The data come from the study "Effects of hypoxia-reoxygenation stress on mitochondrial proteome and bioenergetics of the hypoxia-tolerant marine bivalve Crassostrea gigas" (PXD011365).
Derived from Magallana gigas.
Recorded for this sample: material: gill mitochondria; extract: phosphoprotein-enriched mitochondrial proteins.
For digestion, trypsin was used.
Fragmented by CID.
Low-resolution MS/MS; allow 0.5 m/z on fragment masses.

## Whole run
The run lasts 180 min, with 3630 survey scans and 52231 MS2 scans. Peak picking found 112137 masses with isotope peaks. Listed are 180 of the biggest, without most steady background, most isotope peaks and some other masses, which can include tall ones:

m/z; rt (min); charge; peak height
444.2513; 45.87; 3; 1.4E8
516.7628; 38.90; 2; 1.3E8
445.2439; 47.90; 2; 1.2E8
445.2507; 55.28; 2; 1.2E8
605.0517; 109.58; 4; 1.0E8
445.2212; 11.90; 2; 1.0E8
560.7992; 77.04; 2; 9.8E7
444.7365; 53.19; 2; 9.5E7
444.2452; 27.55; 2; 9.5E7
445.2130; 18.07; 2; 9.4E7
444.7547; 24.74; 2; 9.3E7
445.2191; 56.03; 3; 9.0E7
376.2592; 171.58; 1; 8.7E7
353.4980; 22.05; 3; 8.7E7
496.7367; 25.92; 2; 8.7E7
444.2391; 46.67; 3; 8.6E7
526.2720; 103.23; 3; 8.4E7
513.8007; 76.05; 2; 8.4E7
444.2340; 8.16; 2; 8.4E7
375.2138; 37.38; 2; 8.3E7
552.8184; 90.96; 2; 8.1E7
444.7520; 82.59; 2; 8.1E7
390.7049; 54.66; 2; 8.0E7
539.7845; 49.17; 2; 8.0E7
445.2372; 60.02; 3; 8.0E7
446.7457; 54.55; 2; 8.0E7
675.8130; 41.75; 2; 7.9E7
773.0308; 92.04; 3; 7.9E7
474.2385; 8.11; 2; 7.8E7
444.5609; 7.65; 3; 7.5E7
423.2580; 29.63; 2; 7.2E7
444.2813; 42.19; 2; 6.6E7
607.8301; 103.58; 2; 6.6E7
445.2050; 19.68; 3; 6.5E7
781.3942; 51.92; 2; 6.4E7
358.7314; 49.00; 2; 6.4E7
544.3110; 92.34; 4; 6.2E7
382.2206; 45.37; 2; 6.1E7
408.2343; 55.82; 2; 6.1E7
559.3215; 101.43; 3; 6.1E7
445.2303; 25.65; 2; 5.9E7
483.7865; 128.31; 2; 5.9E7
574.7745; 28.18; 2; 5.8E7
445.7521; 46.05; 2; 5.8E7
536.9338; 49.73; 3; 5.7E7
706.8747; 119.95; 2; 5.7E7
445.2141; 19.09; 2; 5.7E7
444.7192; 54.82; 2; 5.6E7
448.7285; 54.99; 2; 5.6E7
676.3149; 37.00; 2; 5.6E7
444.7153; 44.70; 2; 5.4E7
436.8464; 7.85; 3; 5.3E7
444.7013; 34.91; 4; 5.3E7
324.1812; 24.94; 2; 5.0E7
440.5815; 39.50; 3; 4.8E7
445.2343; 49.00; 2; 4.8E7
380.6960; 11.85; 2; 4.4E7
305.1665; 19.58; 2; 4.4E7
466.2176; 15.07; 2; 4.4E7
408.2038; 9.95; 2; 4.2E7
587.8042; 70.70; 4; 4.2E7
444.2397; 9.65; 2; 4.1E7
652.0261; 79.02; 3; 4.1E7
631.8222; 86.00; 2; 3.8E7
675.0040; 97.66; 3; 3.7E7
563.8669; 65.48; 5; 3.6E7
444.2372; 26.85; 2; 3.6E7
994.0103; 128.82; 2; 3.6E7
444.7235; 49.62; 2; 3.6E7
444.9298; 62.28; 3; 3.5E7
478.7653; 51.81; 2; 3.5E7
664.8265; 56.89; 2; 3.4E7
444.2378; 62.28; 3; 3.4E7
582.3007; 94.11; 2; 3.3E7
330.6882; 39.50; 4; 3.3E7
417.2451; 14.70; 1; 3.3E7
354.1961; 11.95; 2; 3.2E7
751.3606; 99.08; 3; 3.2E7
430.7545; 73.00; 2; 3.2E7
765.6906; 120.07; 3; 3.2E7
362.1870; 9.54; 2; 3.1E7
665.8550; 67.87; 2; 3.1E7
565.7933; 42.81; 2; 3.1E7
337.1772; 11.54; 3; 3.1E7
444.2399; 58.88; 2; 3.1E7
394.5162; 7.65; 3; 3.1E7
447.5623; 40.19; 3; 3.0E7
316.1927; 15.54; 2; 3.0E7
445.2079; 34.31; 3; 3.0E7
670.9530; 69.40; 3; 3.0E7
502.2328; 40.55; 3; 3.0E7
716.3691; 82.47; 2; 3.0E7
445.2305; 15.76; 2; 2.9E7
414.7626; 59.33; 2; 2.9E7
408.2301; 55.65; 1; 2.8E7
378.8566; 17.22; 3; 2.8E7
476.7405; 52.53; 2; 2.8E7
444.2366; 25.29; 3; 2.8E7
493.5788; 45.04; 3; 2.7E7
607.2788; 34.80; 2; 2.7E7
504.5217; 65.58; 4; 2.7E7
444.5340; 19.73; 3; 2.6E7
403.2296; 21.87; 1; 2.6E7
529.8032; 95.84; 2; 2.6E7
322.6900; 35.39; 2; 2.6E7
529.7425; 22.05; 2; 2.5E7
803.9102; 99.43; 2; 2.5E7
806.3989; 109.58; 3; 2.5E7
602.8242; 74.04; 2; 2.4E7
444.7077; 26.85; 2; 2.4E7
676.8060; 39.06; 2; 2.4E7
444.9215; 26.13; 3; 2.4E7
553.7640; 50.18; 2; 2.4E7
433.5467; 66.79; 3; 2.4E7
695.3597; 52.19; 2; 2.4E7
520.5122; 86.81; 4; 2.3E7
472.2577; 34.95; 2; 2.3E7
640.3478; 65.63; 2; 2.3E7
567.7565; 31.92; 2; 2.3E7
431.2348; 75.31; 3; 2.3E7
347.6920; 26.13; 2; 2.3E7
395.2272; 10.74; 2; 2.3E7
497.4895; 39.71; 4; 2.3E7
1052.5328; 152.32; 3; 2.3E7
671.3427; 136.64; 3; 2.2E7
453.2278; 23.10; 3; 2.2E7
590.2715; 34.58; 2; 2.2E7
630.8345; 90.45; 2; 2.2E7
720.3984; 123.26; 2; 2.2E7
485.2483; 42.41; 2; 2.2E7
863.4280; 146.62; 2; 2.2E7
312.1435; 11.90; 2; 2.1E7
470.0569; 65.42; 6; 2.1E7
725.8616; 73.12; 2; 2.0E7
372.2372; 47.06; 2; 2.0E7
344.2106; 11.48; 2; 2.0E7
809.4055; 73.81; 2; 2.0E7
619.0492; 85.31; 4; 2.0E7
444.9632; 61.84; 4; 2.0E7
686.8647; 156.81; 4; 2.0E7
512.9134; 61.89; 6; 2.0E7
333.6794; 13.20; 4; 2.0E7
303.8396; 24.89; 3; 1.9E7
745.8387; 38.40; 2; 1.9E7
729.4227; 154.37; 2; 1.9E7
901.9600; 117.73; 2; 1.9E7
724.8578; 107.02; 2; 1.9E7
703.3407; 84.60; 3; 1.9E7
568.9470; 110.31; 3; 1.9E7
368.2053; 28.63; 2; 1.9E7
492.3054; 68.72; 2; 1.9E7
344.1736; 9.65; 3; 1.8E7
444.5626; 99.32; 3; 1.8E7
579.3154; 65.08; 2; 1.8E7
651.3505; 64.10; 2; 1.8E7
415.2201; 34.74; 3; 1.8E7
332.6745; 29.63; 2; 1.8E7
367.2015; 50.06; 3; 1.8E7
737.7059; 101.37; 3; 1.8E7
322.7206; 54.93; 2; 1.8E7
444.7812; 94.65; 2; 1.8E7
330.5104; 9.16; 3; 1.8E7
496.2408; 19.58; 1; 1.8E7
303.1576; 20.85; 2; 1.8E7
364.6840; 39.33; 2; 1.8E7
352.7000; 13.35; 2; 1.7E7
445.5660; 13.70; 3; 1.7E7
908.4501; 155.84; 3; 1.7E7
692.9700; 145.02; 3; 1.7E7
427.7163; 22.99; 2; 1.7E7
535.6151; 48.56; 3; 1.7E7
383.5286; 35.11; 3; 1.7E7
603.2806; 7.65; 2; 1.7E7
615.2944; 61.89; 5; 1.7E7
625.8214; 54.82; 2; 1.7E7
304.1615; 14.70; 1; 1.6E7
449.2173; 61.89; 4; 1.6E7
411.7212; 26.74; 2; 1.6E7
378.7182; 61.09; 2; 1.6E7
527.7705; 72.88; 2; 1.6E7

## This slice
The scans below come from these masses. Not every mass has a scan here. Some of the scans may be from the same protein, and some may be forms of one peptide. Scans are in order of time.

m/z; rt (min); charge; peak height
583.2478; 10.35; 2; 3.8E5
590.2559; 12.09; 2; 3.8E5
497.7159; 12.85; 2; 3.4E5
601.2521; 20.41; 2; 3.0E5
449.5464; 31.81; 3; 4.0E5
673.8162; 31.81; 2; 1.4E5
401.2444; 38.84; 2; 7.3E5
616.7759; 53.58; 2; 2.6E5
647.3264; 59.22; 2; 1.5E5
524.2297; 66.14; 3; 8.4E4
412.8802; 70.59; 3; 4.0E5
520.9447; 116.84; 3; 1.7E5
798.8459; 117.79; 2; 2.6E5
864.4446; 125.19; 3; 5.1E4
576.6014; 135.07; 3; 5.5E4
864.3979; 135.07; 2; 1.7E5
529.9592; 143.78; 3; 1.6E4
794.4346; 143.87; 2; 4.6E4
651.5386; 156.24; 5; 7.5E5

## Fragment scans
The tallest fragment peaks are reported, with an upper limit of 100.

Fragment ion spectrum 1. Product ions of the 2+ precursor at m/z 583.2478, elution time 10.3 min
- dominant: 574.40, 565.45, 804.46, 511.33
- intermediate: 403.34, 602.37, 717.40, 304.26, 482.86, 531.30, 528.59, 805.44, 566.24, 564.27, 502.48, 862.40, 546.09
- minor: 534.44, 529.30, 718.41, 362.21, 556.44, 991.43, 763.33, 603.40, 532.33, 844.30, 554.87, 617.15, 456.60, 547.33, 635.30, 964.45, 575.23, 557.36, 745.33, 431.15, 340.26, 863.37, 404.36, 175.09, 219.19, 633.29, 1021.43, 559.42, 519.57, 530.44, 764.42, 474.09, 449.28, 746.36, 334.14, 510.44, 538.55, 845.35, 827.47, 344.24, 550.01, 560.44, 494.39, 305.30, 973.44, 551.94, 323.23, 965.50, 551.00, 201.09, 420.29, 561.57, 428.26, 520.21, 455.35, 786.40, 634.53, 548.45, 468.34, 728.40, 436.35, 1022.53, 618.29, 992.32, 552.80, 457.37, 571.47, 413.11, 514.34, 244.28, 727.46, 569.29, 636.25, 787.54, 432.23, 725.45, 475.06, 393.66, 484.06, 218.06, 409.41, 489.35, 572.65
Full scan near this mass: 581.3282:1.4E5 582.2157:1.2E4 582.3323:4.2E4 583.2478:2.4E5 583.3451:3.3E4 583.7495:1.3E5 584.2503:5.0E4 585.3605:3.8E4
Plausible peptides: {"GSGC[Carbamidomethyl]SDAQVER": "99%"}
Labelled peaks: y1 (175.09), y2 (304.26), a4 (334.14), b4-H2O (344.24), b4 (362.21), y3 (403.34), y3 iso1 (404.36), b5-H2O (431.15), b5 (449.28), y8^2 (482.86), y9-H2O^2 (502.48), y9^2 (511.33), y4 (531.30), y4 iso1 (532.33), y10-H2O^2 or b6-H2O (546.09), b6 (564.27), p-H2O^2 (574.40), y5 (602.37), y5 iso1 (603.40), b7 (635.30), b7 iso1 (636.25), y6 (717.40), y6 iso1 (718.41), b8-H2O (745.33), b8 (763.33), b8 iso1 (764.42), y7-H2O (786.40), y7 (804.46), y7 iso1 (805.44), b9-H2O (844.30), b9 (862.40), b9 iso1 (863.37), y8 (964.45), y8 iso1 (965.50), b10-H2O (973.44), b10 (991.43), b10 iso1 (992.32), y9 (1021.43), y9 iso1 (1022.53)

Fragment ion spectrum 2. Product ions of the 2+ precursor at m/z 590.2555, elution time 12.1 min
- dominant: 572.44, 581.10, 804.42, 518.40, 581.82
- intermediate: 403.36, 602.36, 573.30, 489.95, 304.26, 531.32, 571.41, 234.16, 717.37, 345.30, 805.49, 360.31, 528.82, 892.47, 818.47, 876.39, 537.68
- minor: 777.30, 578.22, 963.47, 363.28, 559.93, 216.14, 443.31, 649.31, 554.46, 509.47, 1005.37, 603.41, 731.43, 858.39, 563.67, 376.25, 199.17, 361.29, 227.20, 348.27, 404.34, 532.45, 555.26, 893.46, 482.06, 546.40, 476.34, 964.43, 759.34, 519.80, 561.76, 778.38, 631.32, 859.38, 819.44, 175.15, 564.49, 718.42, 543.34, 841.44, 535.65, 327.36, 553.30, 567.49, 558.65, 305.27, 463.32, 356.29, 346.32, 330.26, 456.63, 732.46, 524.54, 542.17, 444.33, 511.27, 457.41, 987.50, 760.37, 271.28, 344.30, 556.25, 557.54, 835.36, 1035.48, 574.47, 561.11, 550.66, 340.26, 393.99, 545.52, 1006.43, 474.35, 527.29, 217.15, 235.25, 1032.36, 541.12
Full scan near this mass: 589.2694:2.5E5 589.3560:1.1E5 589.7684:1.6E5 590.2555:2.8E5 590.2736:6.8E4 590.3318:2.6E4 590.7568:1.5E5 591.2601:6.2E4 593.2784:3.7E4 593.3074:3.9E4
Plausible peptides: {"GSGC[Carbamidomethyl]SEAQVER": "99%"}
Labelled peaks: y1 (175.15), y2 (304.26), y3 (403.36), y3 iso1 (404.34), y8^2 (489.95), y9^2 (518.40), y4 (531.32), y4 iso1 (532.45), b6 (578.22), p-H2O^2 (581.10), y5 (602.36), y5 iso1 (603.41), b7-H2O (631.32), b7 (649.31), y6 (731.43), y6 iso1 (732.46), b8-H2O (759.34), b8 (777.30), b8 iso1 (778.38), y7 (818.47), y7 iso1 (819.44), b9-H2O (858.39), b9 (876.39), b10-H2O (987.50), b10 (1005.37), b10 iso1 (1006.43), y9 (1035.48)

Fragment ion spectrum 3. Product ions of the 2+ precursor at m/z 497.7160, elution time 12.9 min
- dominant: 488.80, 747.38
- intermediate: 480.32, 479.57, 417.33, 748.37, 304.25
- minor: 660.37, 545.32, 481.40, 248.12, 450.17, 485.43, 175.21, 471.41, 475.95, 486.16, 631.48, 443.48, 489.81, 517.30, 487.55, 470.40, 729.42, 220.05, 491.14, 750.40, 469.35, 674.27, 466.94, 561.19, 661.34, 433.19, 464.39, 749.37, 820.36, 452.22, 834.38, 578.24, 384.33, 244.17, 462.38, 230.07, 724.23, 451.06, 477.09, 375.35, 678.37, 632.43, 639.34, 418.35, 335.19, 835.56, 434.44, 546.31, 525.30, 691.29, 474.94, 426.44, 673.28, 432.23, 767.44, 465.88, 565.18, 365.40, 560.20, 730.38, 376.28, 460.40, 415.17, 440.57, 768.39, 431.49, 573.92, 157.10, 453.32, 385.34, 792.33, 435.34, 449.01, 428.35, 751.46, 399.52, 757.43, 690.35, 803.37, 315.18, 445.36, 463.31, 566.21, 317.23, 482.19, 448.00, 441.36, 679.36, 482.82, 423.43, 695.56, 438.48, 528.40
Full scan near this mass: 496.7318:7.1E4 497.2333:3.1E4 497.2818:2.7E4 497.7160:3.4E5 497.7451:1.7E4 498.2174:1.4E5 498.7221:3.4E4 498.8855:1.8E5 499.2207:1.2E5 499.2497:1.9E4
Plausible peptides: {"C[Carbamidomethyl]SSDQIER": "99%"}
Labelled peaks: y1 (175.21), a2 (220.05), b2-H2O (230.07), b2 (248.12), y2 (304.25), b3 (335.19), y3 (417.33), y3 iso1 (418.35), b4-H2O (432.23), b4 (450.17), b4 iso1 (451.06), p-H2O^2 (488.80), y4 (545.32), y4 iso1 (546.31), b5-NH3 (561.19), b5 (578.24), y5 (660.37), y5 iso1 (661.34), b6-H2O (673.28), b6-NH3 (674.27), b6 (691.29), y6-H2O (729.42), y6 (747.38), y6 iso1 (748.37), b7 (820.36), y7 (834.38)

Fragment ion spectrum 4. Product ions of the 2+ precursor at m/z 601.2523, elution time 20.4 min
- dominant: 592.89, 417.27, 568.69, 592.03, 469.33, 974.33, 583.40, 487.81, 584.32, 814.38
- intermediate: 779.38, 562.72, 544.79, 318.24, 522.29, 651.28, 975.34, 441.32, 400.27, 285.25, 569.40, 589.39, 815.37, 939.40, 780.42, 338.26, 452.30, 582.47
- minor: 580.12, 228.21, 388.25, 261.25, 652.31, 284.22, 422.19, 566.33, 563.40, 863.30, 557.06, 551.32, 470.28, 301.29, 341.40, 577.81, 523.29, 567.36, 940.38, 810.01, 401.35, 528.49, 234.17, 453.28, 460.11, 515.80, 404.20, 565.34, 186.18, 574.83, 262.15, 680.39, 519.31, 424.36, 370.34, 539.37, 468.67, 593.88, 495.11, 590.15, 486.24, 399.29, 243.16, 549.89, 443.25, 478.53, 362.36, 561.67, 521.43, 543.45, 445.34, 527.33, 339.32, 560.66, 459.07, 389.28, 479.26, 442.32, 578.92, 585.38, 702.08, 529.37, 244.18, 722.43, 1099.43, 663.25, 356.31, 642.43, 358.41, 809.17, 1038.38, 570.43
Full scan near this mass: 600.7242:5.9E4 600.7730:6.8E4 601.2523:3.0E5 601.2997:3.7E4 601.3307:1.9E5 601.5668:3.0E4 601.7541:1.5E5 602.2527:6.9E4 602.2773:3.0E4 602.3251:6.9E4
Plausible peptides: {"LNC[Carbamidomethyl]YEC[Carbamidomethyl]QSK": "99%"}
Labelled peaks: b2 (228.21), y2 (234.17), y3 (362.36), b3 (388.25), y7^2 (487.81), y4 (522.29), y8^2 (544.79), b4 (551.32), p-H2O^2 (592.03), y5 (651.28), y5 iso1 (652.31), b5-NH3 (663.25), b5 (680.39), y6 (814.38), y6 iso1 (815.37), y7 (974.33), y7 iso1 (975.34), b8-NH3 (1038.38)

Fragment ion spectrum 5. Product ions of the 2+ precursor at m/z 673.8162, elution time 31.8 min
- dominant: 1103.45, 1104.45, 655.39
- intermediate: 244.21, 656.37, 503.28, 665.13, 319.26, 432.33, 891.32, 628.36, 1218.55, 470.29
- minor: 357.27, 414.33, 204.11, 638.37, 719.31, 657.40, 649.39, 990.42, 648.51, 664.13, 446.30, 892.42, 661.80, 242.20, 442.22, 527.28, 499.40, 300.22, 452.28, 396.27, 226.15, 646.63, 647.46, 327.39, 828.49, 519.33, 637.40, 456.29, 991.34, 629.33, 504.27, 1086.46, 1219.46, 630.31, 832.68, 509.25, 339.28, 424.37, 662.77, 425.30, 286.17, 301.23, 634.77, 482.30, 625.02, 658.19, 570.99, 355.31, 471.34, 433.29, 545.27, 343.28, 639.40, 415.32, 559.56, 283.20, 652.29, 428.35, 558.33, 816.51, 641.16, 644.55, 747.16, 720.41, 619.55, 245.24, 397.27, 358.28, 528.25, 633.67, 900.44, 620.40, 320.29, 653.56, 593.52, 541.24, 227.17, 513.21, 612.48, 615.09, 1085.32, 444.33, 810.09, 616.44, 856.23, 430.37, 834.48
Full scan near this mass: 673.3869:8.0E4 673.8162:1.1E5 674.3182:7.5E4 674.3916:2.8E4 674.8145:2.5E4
Plausible peptides: {"KDIVGDAEC[Carbamidomethyl]DPK": "99%"}
Labelled peaks: y2 or b2 (244.21), b3-H2O (339.28), b3 (357.27), b3 iso1 (358.28), a4 (428.35), b4 (456.29), y4 (519.33), b6 (628.36), b6 iso1 (629.33), p-H2O^2 (665.13), y6 (719.31), y6 iso1 (720.41), b8 (828.49), y7 (834.48), y8 (891.32), y8 iso1 (892.42), y9 (990.42), y9 iso1 (991.34), y10 or b10 (1103.45), y11 (1218.55), y11 iso1 (1219.46)

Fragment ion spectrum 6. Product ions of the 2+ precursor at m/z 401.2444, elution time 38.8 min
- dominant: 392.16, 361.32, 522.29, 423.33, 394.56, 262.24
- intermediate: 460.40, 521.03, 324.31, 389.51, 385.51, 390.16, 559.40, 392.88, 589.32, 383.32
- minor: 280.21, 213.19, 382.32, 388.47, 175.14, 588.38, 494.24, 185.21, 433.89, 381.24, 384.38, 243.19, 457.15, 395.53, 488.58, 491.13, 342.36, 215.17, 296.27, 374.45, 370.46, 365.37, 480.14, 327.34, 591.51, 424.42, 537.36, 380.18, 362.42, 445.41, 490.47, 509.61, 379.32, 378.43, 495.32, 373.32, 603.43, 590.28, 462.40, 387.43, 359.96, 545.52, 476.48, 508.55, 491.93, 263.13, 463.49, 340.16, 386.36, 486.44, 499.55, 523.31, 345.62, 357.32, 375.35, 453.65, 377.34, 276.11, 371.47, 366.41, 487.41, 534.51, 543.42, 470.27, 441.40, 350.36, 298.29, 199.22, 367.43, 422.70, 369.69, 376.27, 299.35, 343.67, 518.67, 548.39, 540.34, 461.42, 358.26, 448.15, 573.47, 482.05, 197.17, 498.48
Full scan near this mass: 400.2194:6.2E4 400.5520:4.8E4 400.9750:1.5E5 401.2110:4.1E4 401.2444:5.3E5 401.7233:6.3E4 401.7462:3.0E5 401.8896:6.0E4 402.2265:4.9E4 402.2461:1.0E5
Plausible peptides: {"EIVVVSR": "90%"}
Labelled peaks: y1 (175.14), a2 (215.17), b2 (243.19), y2 (262.24), y5^2 (280.21), b3-H2O (324.31), b3 (342.36), y3 (361.32), y3 iso1 (362.42), p-H2O^2 (392.16), b4-H2O (423.33), b4-H2O iso1 (424.42), b4 (441.40), y4 (460.40), y4 iso1 (461.42), y5 (559.40)

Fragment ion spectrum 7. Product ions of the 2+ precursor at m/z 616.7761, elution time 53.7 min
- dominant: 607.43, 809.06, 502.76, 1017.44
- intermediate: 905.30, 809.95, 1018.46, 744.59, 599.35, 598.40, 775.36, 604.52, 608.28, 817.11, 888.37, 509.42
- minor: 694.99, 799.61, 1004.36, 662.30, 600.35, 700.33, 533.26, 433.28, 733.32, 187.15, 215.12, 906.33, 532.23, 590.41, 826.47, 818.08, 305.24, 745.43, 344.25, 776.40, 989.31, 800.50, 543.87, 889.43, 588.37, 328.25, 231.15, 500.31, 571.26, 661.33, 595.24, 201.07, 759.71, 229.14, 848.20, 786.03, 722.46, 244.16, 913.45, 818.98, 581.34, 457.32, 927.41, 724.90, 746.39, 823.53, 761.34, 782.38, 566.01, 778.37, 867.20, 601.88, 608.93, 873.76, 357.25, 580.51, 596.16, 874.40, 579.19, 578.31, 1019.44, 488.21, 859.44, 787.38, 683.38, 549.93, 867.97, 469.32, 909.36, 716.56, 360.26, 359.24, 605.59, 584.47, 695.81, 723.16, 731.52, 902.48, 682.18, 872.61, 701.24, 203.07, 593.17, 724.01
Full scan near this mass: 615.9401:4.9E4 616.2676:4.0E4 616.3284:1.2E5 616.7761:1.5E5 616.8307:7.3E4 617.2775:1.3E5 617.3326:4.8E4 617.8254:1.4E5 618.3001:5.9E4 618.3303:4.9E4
Plausible peptides: {"DIVGDAEC[Propionamide]DPK": "90%"}
Labelled peaks: b2 (229.14), y2 (244.16), b3 (328.25), a4 (357.25), y3 (359.24), b5 (500.31), y9^2 (502.76), y4 (533.26), b6 (571.26), p-H2O^2 (607.43), y5 (662.30), b7 (700.33), b7 iso1 (701.24), y6 (733.32), b8 (874.40), y8-NH3 (888.37), y8-NH3 iso1 (889.43), y8 (905.30), y8 iso1 (906.33), b9 (989.31), y9 (1004.36)

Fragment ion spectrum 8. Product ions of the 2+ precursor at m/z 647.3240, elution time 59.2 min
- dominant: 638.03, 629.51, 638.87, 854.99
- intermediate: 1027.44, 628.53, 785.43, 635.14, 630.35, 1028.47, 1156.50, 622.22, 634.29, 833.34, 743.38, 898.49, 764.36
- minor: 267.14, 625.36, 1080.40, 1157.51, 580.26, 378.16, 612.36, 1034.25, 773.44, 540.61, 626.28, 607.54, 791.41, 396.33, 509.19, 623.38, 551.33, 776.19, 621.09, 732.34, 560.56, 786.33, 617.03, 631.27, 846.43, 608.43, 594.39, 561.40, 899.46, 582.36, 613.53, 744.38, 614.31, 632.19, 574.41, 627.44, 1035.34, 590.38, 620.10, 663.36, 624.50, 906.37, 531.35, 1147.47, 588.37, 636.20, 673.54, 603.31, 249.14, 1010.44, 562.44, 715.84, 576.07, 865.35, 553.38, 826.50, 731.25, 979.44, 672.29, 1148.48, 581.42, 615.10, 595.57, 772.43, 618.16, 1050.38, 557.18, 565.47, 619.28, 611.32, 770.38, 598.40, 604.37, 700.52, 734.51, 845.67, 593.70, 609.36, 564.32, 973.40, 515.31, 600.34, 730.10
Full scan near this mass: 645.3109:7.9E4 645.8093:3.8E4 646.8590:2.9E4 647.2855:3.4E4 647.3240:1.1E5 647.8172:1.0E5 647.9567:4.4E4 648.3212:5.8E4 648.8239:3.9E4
Plausible peptides: {"HEELYAYQLK": "99%"}
Labelled peaks: b2-H2O (249.14), b2 (267.14), b3-H2O (378.16), b4 (509.19), y4 (551.33), y5 (622.22), p-H2O^2 (638.03), b5 (672.29), b6 (743.38), b6 iso1 (744.38), y6 (785.43), y6 iso1 (786.33), y7 (898.49), y7 iso1 (899.46), b7 (906.37), y8-NH3 (1010.44), y8 (1027.44), y8 iso1 (1028.47), b8 (1034.25), b8 iso1 (1035.34), b9 (1147.47), b9 iso1 (1148.48), y9 (1156.50), y9 iso1 (1157.51)

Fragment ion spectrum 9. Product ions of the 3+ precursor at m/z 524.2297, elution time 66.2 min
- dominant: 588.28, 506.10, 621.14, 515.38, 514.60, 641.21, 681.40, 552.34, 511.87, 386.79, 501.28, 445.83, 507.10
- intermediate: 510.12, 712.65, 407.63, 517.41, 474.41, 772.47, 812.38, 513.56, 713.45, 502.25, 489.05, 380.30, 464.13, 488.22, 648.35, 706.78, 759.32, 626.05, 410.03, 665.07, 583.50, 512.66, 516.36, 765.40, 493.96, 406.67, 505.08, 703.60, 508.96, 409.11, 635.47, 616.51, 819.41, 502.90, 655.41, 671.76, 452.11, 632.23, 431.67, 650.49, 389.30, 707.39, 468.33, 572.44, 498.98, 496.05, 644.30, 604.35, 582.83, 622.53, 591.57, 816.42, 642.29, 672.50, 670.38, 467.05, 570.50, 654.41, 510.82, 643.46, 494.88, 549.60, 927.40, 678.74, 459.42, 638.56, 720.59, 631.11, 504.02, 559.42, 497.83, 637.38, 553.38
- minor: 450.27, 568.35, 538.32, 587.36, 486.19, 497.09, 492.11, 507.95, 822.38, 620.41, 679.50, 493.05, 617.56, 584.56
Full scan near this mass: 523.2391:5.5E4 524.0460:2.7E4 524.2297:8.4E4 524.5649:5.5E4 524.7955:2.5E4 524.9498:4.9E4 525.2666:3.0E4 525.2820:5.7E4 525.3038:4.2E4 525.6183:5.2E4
Plausible peptides: {"KDPC[Propionamide]EDMEYLEK": "70%"}
Labelled peaks: b6^2 (380.30), y3 (389.30), b7^2 (445.83), b4 (515.38), b4 iso1 (516.36), y4 (552.34), y4 iso1 (553.38), b5 (644.30), y5 (681.40), b6 (759.32), y6 (812.38), y7 (927.40)

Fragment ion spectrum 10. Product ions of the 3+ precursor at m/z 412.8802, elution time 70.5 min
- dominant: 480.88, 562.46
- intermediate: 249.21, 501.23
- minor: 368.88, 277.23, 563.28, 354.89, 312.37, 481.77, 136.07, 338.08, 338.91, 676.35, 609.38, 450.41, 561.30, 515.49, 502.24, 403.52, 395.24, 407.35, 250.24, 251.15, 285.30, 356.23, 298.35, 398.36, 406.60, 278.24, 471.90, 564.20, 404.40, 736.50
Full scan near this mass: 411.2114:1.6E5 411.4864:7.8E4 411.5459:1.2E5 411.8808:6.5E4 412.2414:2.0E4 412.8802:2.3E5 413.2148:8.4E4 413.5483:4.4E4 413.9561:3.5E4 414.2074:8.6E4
Plausible peptides: no peptide assigned

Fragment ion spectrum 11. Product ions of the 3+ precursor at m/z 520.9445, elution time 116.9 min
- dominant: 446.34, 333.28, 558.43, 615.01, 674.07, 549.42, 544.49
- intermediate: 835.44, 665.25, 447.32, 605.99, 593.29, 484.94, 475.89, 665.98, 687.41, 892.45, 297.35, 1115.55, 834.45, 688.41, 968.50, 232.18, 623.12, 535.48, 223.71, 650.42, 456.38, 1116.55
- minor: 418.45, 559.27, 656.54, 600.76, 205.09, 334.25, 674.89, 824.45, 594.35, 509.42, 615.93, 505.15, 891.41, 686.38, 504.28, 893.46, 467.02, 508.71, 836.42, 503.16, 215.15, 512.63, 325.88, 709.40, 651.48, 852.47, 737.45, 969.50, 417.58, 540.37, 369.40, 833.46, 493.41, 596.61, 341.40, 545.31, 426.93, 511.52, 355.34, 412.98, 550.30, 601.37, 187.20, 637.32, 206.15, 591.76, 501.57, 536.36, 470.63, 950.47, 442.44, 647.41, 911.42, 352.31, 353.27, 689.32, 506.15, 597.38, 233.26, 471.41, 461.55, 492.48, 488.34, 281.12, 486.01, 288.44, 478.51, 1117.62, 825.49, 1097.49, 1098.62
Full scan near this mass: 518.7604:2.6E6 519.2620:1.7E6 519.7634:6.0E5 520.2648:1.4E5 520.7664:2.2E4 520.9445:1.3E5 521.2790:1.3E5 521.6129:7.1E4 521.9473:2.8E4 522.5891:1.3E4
Plausible peptides: unidentified

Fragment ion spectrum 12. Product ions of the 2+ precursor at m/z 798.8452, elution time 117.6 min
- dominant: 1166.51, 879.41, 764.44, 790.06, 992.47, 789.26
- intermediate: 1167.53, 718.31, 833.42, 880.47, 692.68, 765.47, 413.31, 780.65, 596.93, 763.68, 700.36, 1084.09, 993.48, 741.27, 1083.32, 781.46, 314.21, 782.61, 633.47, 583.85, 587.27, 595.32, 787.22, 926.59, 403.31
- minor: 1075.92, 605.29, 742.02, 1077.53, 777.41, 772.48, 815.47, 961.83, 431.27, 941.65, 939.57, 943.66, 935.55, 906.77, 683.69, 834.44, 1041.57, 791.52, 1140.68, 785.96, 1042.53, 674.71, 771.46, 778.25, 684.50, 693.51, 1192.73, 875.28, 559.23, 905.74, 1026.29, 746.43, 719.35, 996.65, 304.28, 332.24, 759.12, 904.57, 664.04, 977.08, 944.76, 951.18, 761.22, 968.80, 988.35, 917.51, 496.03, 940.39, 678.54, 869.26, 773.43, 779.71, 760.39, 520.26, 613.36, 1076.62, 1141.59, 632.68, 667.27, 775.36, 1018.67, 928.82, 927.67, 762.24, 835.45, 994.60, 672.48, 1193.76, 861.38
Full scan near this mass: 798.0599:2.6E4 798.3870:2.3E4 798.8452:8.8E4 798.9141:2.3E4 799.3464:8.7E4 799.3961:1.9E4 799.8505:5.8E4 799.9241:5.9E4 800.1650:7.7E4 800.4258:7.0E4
Plausible peptides: {"DDTVC[Propionamide]LDPFTDER": "90%"}
Labelled peaks: b3-H2O (314.21), b3 (332.24), b4 (431.27), y4 (520.26), y9^2 (583.85), b5-H2O (587.27), b5 (605.29), y10^2 (633.47), y5 (667.27), b6-H2O (700.36), b6 (718.31), b6 iso1 (719.35), y12^2 (741.27), y6-H2O (746.43), y6 (764.44), y6 iso1 (765.47), p-H2O^2 (790.06), b7 (833.42), b7 iso1 (834.44), y7-H2O (861.38), y7 (879.41), y7 iso1 (880.47), y8 (992.47), y8 iso1 (993.48), b9 (1077.53), y9 (1166.51), y9 iso1 (1167.53)

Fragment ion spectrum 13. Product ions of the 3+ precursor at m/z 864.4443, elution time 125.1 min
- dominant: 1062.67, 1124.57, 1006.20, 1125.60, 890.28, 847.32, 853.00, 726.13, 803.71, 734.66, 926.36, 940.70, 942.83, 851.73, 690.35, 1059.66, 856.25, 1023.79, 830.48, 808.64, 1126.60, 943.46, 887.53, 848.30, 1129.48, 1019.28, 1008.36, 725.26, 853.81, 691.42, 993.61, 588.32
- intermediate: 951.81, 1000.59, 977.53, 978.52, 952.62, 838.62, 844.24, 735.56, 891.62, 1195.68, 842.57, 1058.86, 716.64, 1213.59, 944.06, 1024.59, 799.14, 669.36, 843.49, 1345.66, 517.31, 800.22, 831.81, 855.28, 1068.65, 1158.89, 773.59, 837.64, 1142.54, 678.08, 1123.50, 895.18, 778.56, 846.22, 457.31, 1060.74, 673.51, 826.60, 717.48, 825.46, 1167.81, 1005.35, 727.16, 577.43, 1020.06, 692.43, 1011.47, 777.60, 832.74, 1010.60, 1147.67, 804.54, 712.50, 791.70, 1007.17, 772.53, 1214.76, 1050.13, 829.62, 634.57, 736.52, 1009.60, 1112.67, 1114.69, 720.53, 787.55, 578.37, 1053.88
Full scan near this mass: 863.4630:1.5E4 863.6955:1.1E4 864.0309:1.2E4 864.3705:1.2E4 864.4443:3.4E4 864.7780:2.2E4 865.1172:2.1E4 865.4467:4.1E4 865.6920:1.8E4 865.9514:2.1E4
Plausible peptides: {"KQEAPDQSGPQTSIFSSIITESIK": "99%"}
Labelled peaks: b4 (457.31), y5 (577.43), b12^2 (634.57), b6 (669.36), b13^2 (678.08), y6 (690.35), b14^2 (734.66), y14^2 (777.60), b16^2 (851.73), y8 (890.28), b17^2 (895.18), y9 (977.53), b19^2 (1008.36), y19^2 (1019.28), y10 (1124.57), y10 iso1 (1125.60)

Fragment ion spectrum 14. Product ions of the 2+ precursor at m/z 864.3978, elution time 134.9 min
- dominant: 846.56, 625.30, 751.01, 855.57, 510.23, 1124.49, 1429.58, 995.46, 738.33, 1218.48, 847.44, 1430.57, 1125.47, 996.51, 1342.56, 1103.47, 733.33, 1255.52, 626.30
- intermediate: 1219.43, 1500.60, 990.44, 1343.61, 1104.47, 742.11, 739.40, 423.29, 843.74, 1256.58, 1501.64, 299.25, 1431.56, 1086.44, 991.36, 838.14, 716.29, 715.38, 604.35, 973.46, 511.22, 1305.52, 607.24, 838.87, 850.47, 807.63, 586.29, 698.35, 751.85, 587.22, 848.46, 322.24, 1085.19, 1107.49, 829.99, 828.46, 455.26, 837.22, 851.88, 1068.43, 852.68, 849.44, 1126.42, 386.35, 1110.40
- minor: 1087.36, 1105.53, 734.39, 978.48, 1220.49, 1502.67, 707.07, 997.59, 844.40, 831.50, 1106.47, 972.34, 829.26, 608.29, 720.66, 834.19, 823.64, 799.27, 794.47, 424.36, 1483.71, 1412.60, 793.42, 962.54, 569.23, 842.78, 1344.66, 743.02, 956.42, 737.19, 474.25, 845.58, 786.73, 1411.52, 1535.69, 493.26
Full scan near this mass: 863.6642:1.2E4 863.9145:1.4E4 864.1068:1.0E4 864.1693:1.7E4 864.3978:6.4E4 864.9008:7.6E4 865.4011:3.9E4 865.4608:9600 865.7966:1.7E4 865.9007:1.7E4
Plausible peptides: {"NLASSMEQELDSTFR": "99%"}
Labelled peaks: b3 (299.25), y2 (322.24), y3 (423.29), y3 iso1 (424.36), b5-H2O (455.26), y4-NH3 (493.26), y4 (510.23), y4 iso1 (511.22), b6-H2O (586.29), b6 (604.35), y5-H2O (607.24), y5 (625.30), y5 iso1 (626.30), y12^2 or b7-H2O (715.38), b7-NH3 (716.29), b7 (733.33), b7 iso1 (734.39), y6 (738.33), y6 iso1 (739.40), y13^2 (751.01), y14^2 (807.63), b8-NH3 (844.40), p-H2O^2 (855.57), b9-H2O (972.34), b9 (990.44), b9 iso1 (991.36), y8 (995.46), y8 iso1 (996.51), b10-NH3 (1086.44), b10-NH3 iso1 (1087.36), b10 (1103.47), b10 iso1 (1104.47), y9-NH3 (1107.49), y9 (1124.49), y9 iso1 (1125.47), b11 (1218.48), b11 iso1 (1219.43), y10 (1255.52), y10 iso1 (1256.58), b12 (1305.52), y11 (1342.56), y11 iso1 (1343.61), y12-H2O (1411.52), y12-NH3 (1412.60), y12 (1429.58), y12 iso1 (1430.57), y13-NH3 (1483.71), y13 (1500.60), y13 iso1 (1501.64), b14-H2O (1535.69)

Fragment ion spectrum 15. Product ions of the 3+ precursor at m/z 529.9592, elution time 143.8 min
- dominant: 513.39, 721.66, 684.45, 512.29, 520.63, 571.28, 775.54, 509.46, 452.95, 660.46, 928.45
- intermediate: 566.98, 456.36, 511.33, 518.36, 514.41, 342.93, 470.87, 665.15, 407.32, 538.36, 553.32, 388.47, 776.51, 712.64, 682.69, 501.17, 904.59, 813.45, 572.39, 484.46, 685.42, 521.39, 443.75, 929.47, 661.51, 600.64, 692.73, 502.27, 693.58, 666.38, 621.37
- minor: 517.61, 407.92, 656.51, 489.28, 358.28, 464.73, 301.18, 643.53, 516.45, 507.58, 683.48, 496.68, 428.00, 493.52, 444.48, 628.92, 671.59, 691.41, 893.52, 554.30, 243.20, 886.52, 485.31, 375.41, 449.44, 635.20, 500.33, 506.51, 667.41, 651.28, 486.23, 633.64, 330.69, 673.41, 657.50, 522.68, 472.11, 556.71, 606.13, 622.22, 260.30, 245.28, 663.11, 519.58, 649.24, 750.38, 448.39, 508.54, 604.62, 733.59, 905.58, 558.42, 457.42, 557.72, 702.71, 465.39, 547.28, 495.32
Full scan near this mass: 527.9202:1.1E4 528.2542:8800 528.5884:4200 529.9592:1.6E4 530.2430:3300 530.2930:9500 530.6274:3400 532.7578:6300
Plausible peptides: {"QIDTILEDFGPVLK": "99%"}
Labelled peaks: y2-NH3 (243.20), y2 (260.30), y7^2 (388.47), b7^2 (407.32), y8^2 (452.95), y4 (456.36), y4 iso1 (457.42), b8^2 (464.73), y5-H2O (495.32), y9^2 (509.46), y5 (513.39), y5 iso1 (514.41), b9^2 (538.36), b5-H2O (553.32), b10^2 (566.98), b5 (571.28), b5 iso1 (572.39), y6 (660.46), y6 iso1 (661.51), b12^2 or y12-H2O^2 (665.15), b6 (684.45), b6 iso1 (685.42), b13^2 (721.66), y7 (775.54), y7 iso1 (776.51), b7 (813.45), y8 (904.59), y8 iso1 (905.58), b8 (928.45), b8 iso1 (929.47)

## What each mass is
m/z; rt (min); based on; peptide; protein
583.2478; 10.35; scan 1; GSGC[Carbamidomethyl]SDAQVER; Uncharacterized protein (A0A8W8IP63)
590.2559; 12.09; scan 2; GSGC[Carbamidomethyl]SEAQVER; a variant or close relative of Uncharacterized protein (A0A8W8IP63)
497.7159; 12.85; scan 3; C[Carbamidomethyl]SSDQIER; Uncharacterized protein (A0A8W8IP63)
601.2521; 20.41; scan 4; LNC[Carbamidomethyl]YEC[Carbamidomethyl]QSK; Protein sleepless (A0A8W8N454)
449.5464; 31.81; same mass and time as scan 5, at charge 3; KDIVGDAEC[Carbamidomethyl]DPK; Protein sleepless (A0A8W8N454)
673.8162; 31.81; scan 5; KDIVGDAEC[Carbamidomethyl]DPK; Protein sleepless (A0A8W8N454)
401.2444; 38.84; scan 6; EIVVVSR; Protein sleepless (A0A8W8N454)
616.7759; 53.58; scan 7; DIVGDAEC[Propionamide]DPK; Protein sleepless (A0A8W8N454)
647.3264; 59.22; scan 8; HEELYAYQLK; Uncharacterized protein (A0A8W8IP63)
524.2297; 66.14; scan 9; KDPC[Propionamide]EDMEYLEK (uncertain); Uncharacterized protein (A0A8W8IP63), if the peptide is right
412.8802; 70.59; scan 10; unknown; -
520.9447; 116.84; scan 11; unknown; -
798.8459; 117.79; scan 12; DDTVC[Propionamide]LDPFTDER; Protein sleepless (A0A8W8N454)
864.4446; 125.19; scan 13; KQEAPDQSGPQTSIFSSIITESIK; Uncharacterized protein (A0A8W8IP63)
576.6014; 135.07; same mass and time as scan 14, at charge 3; NLASSMEQELDSTFR; Uncharacterized protein (A0A8W8IP63)
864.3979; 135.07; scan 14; NLASSMEQELDSTFR; Uncharacterized protein (A0A8W8IP63)
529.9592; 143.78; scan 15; QIDTILEDFGPVLK; Uncharacterized protein (A0A8W8IP63)
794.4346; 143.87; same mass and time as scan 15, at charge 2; QIDTILEDFGPVLK; Uncharacterized protein (A0A8W8IP63)
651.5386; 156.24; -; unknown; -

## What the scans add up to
- Scans 1, 2, 3, 8, 13, 14 and 15: 7 peptides of Uncharacterized protein (A0A8W8IP63, Magallana gigas) or of its close relatives. Scan 9 may belong here too.
- Scans 4, 5, 6, 7 and 12: 5 peptides of Protein sleepless (A0A8W8N454, Magallana gigas). These scans cover residues 24-57 and 82-88 of its 146 residues.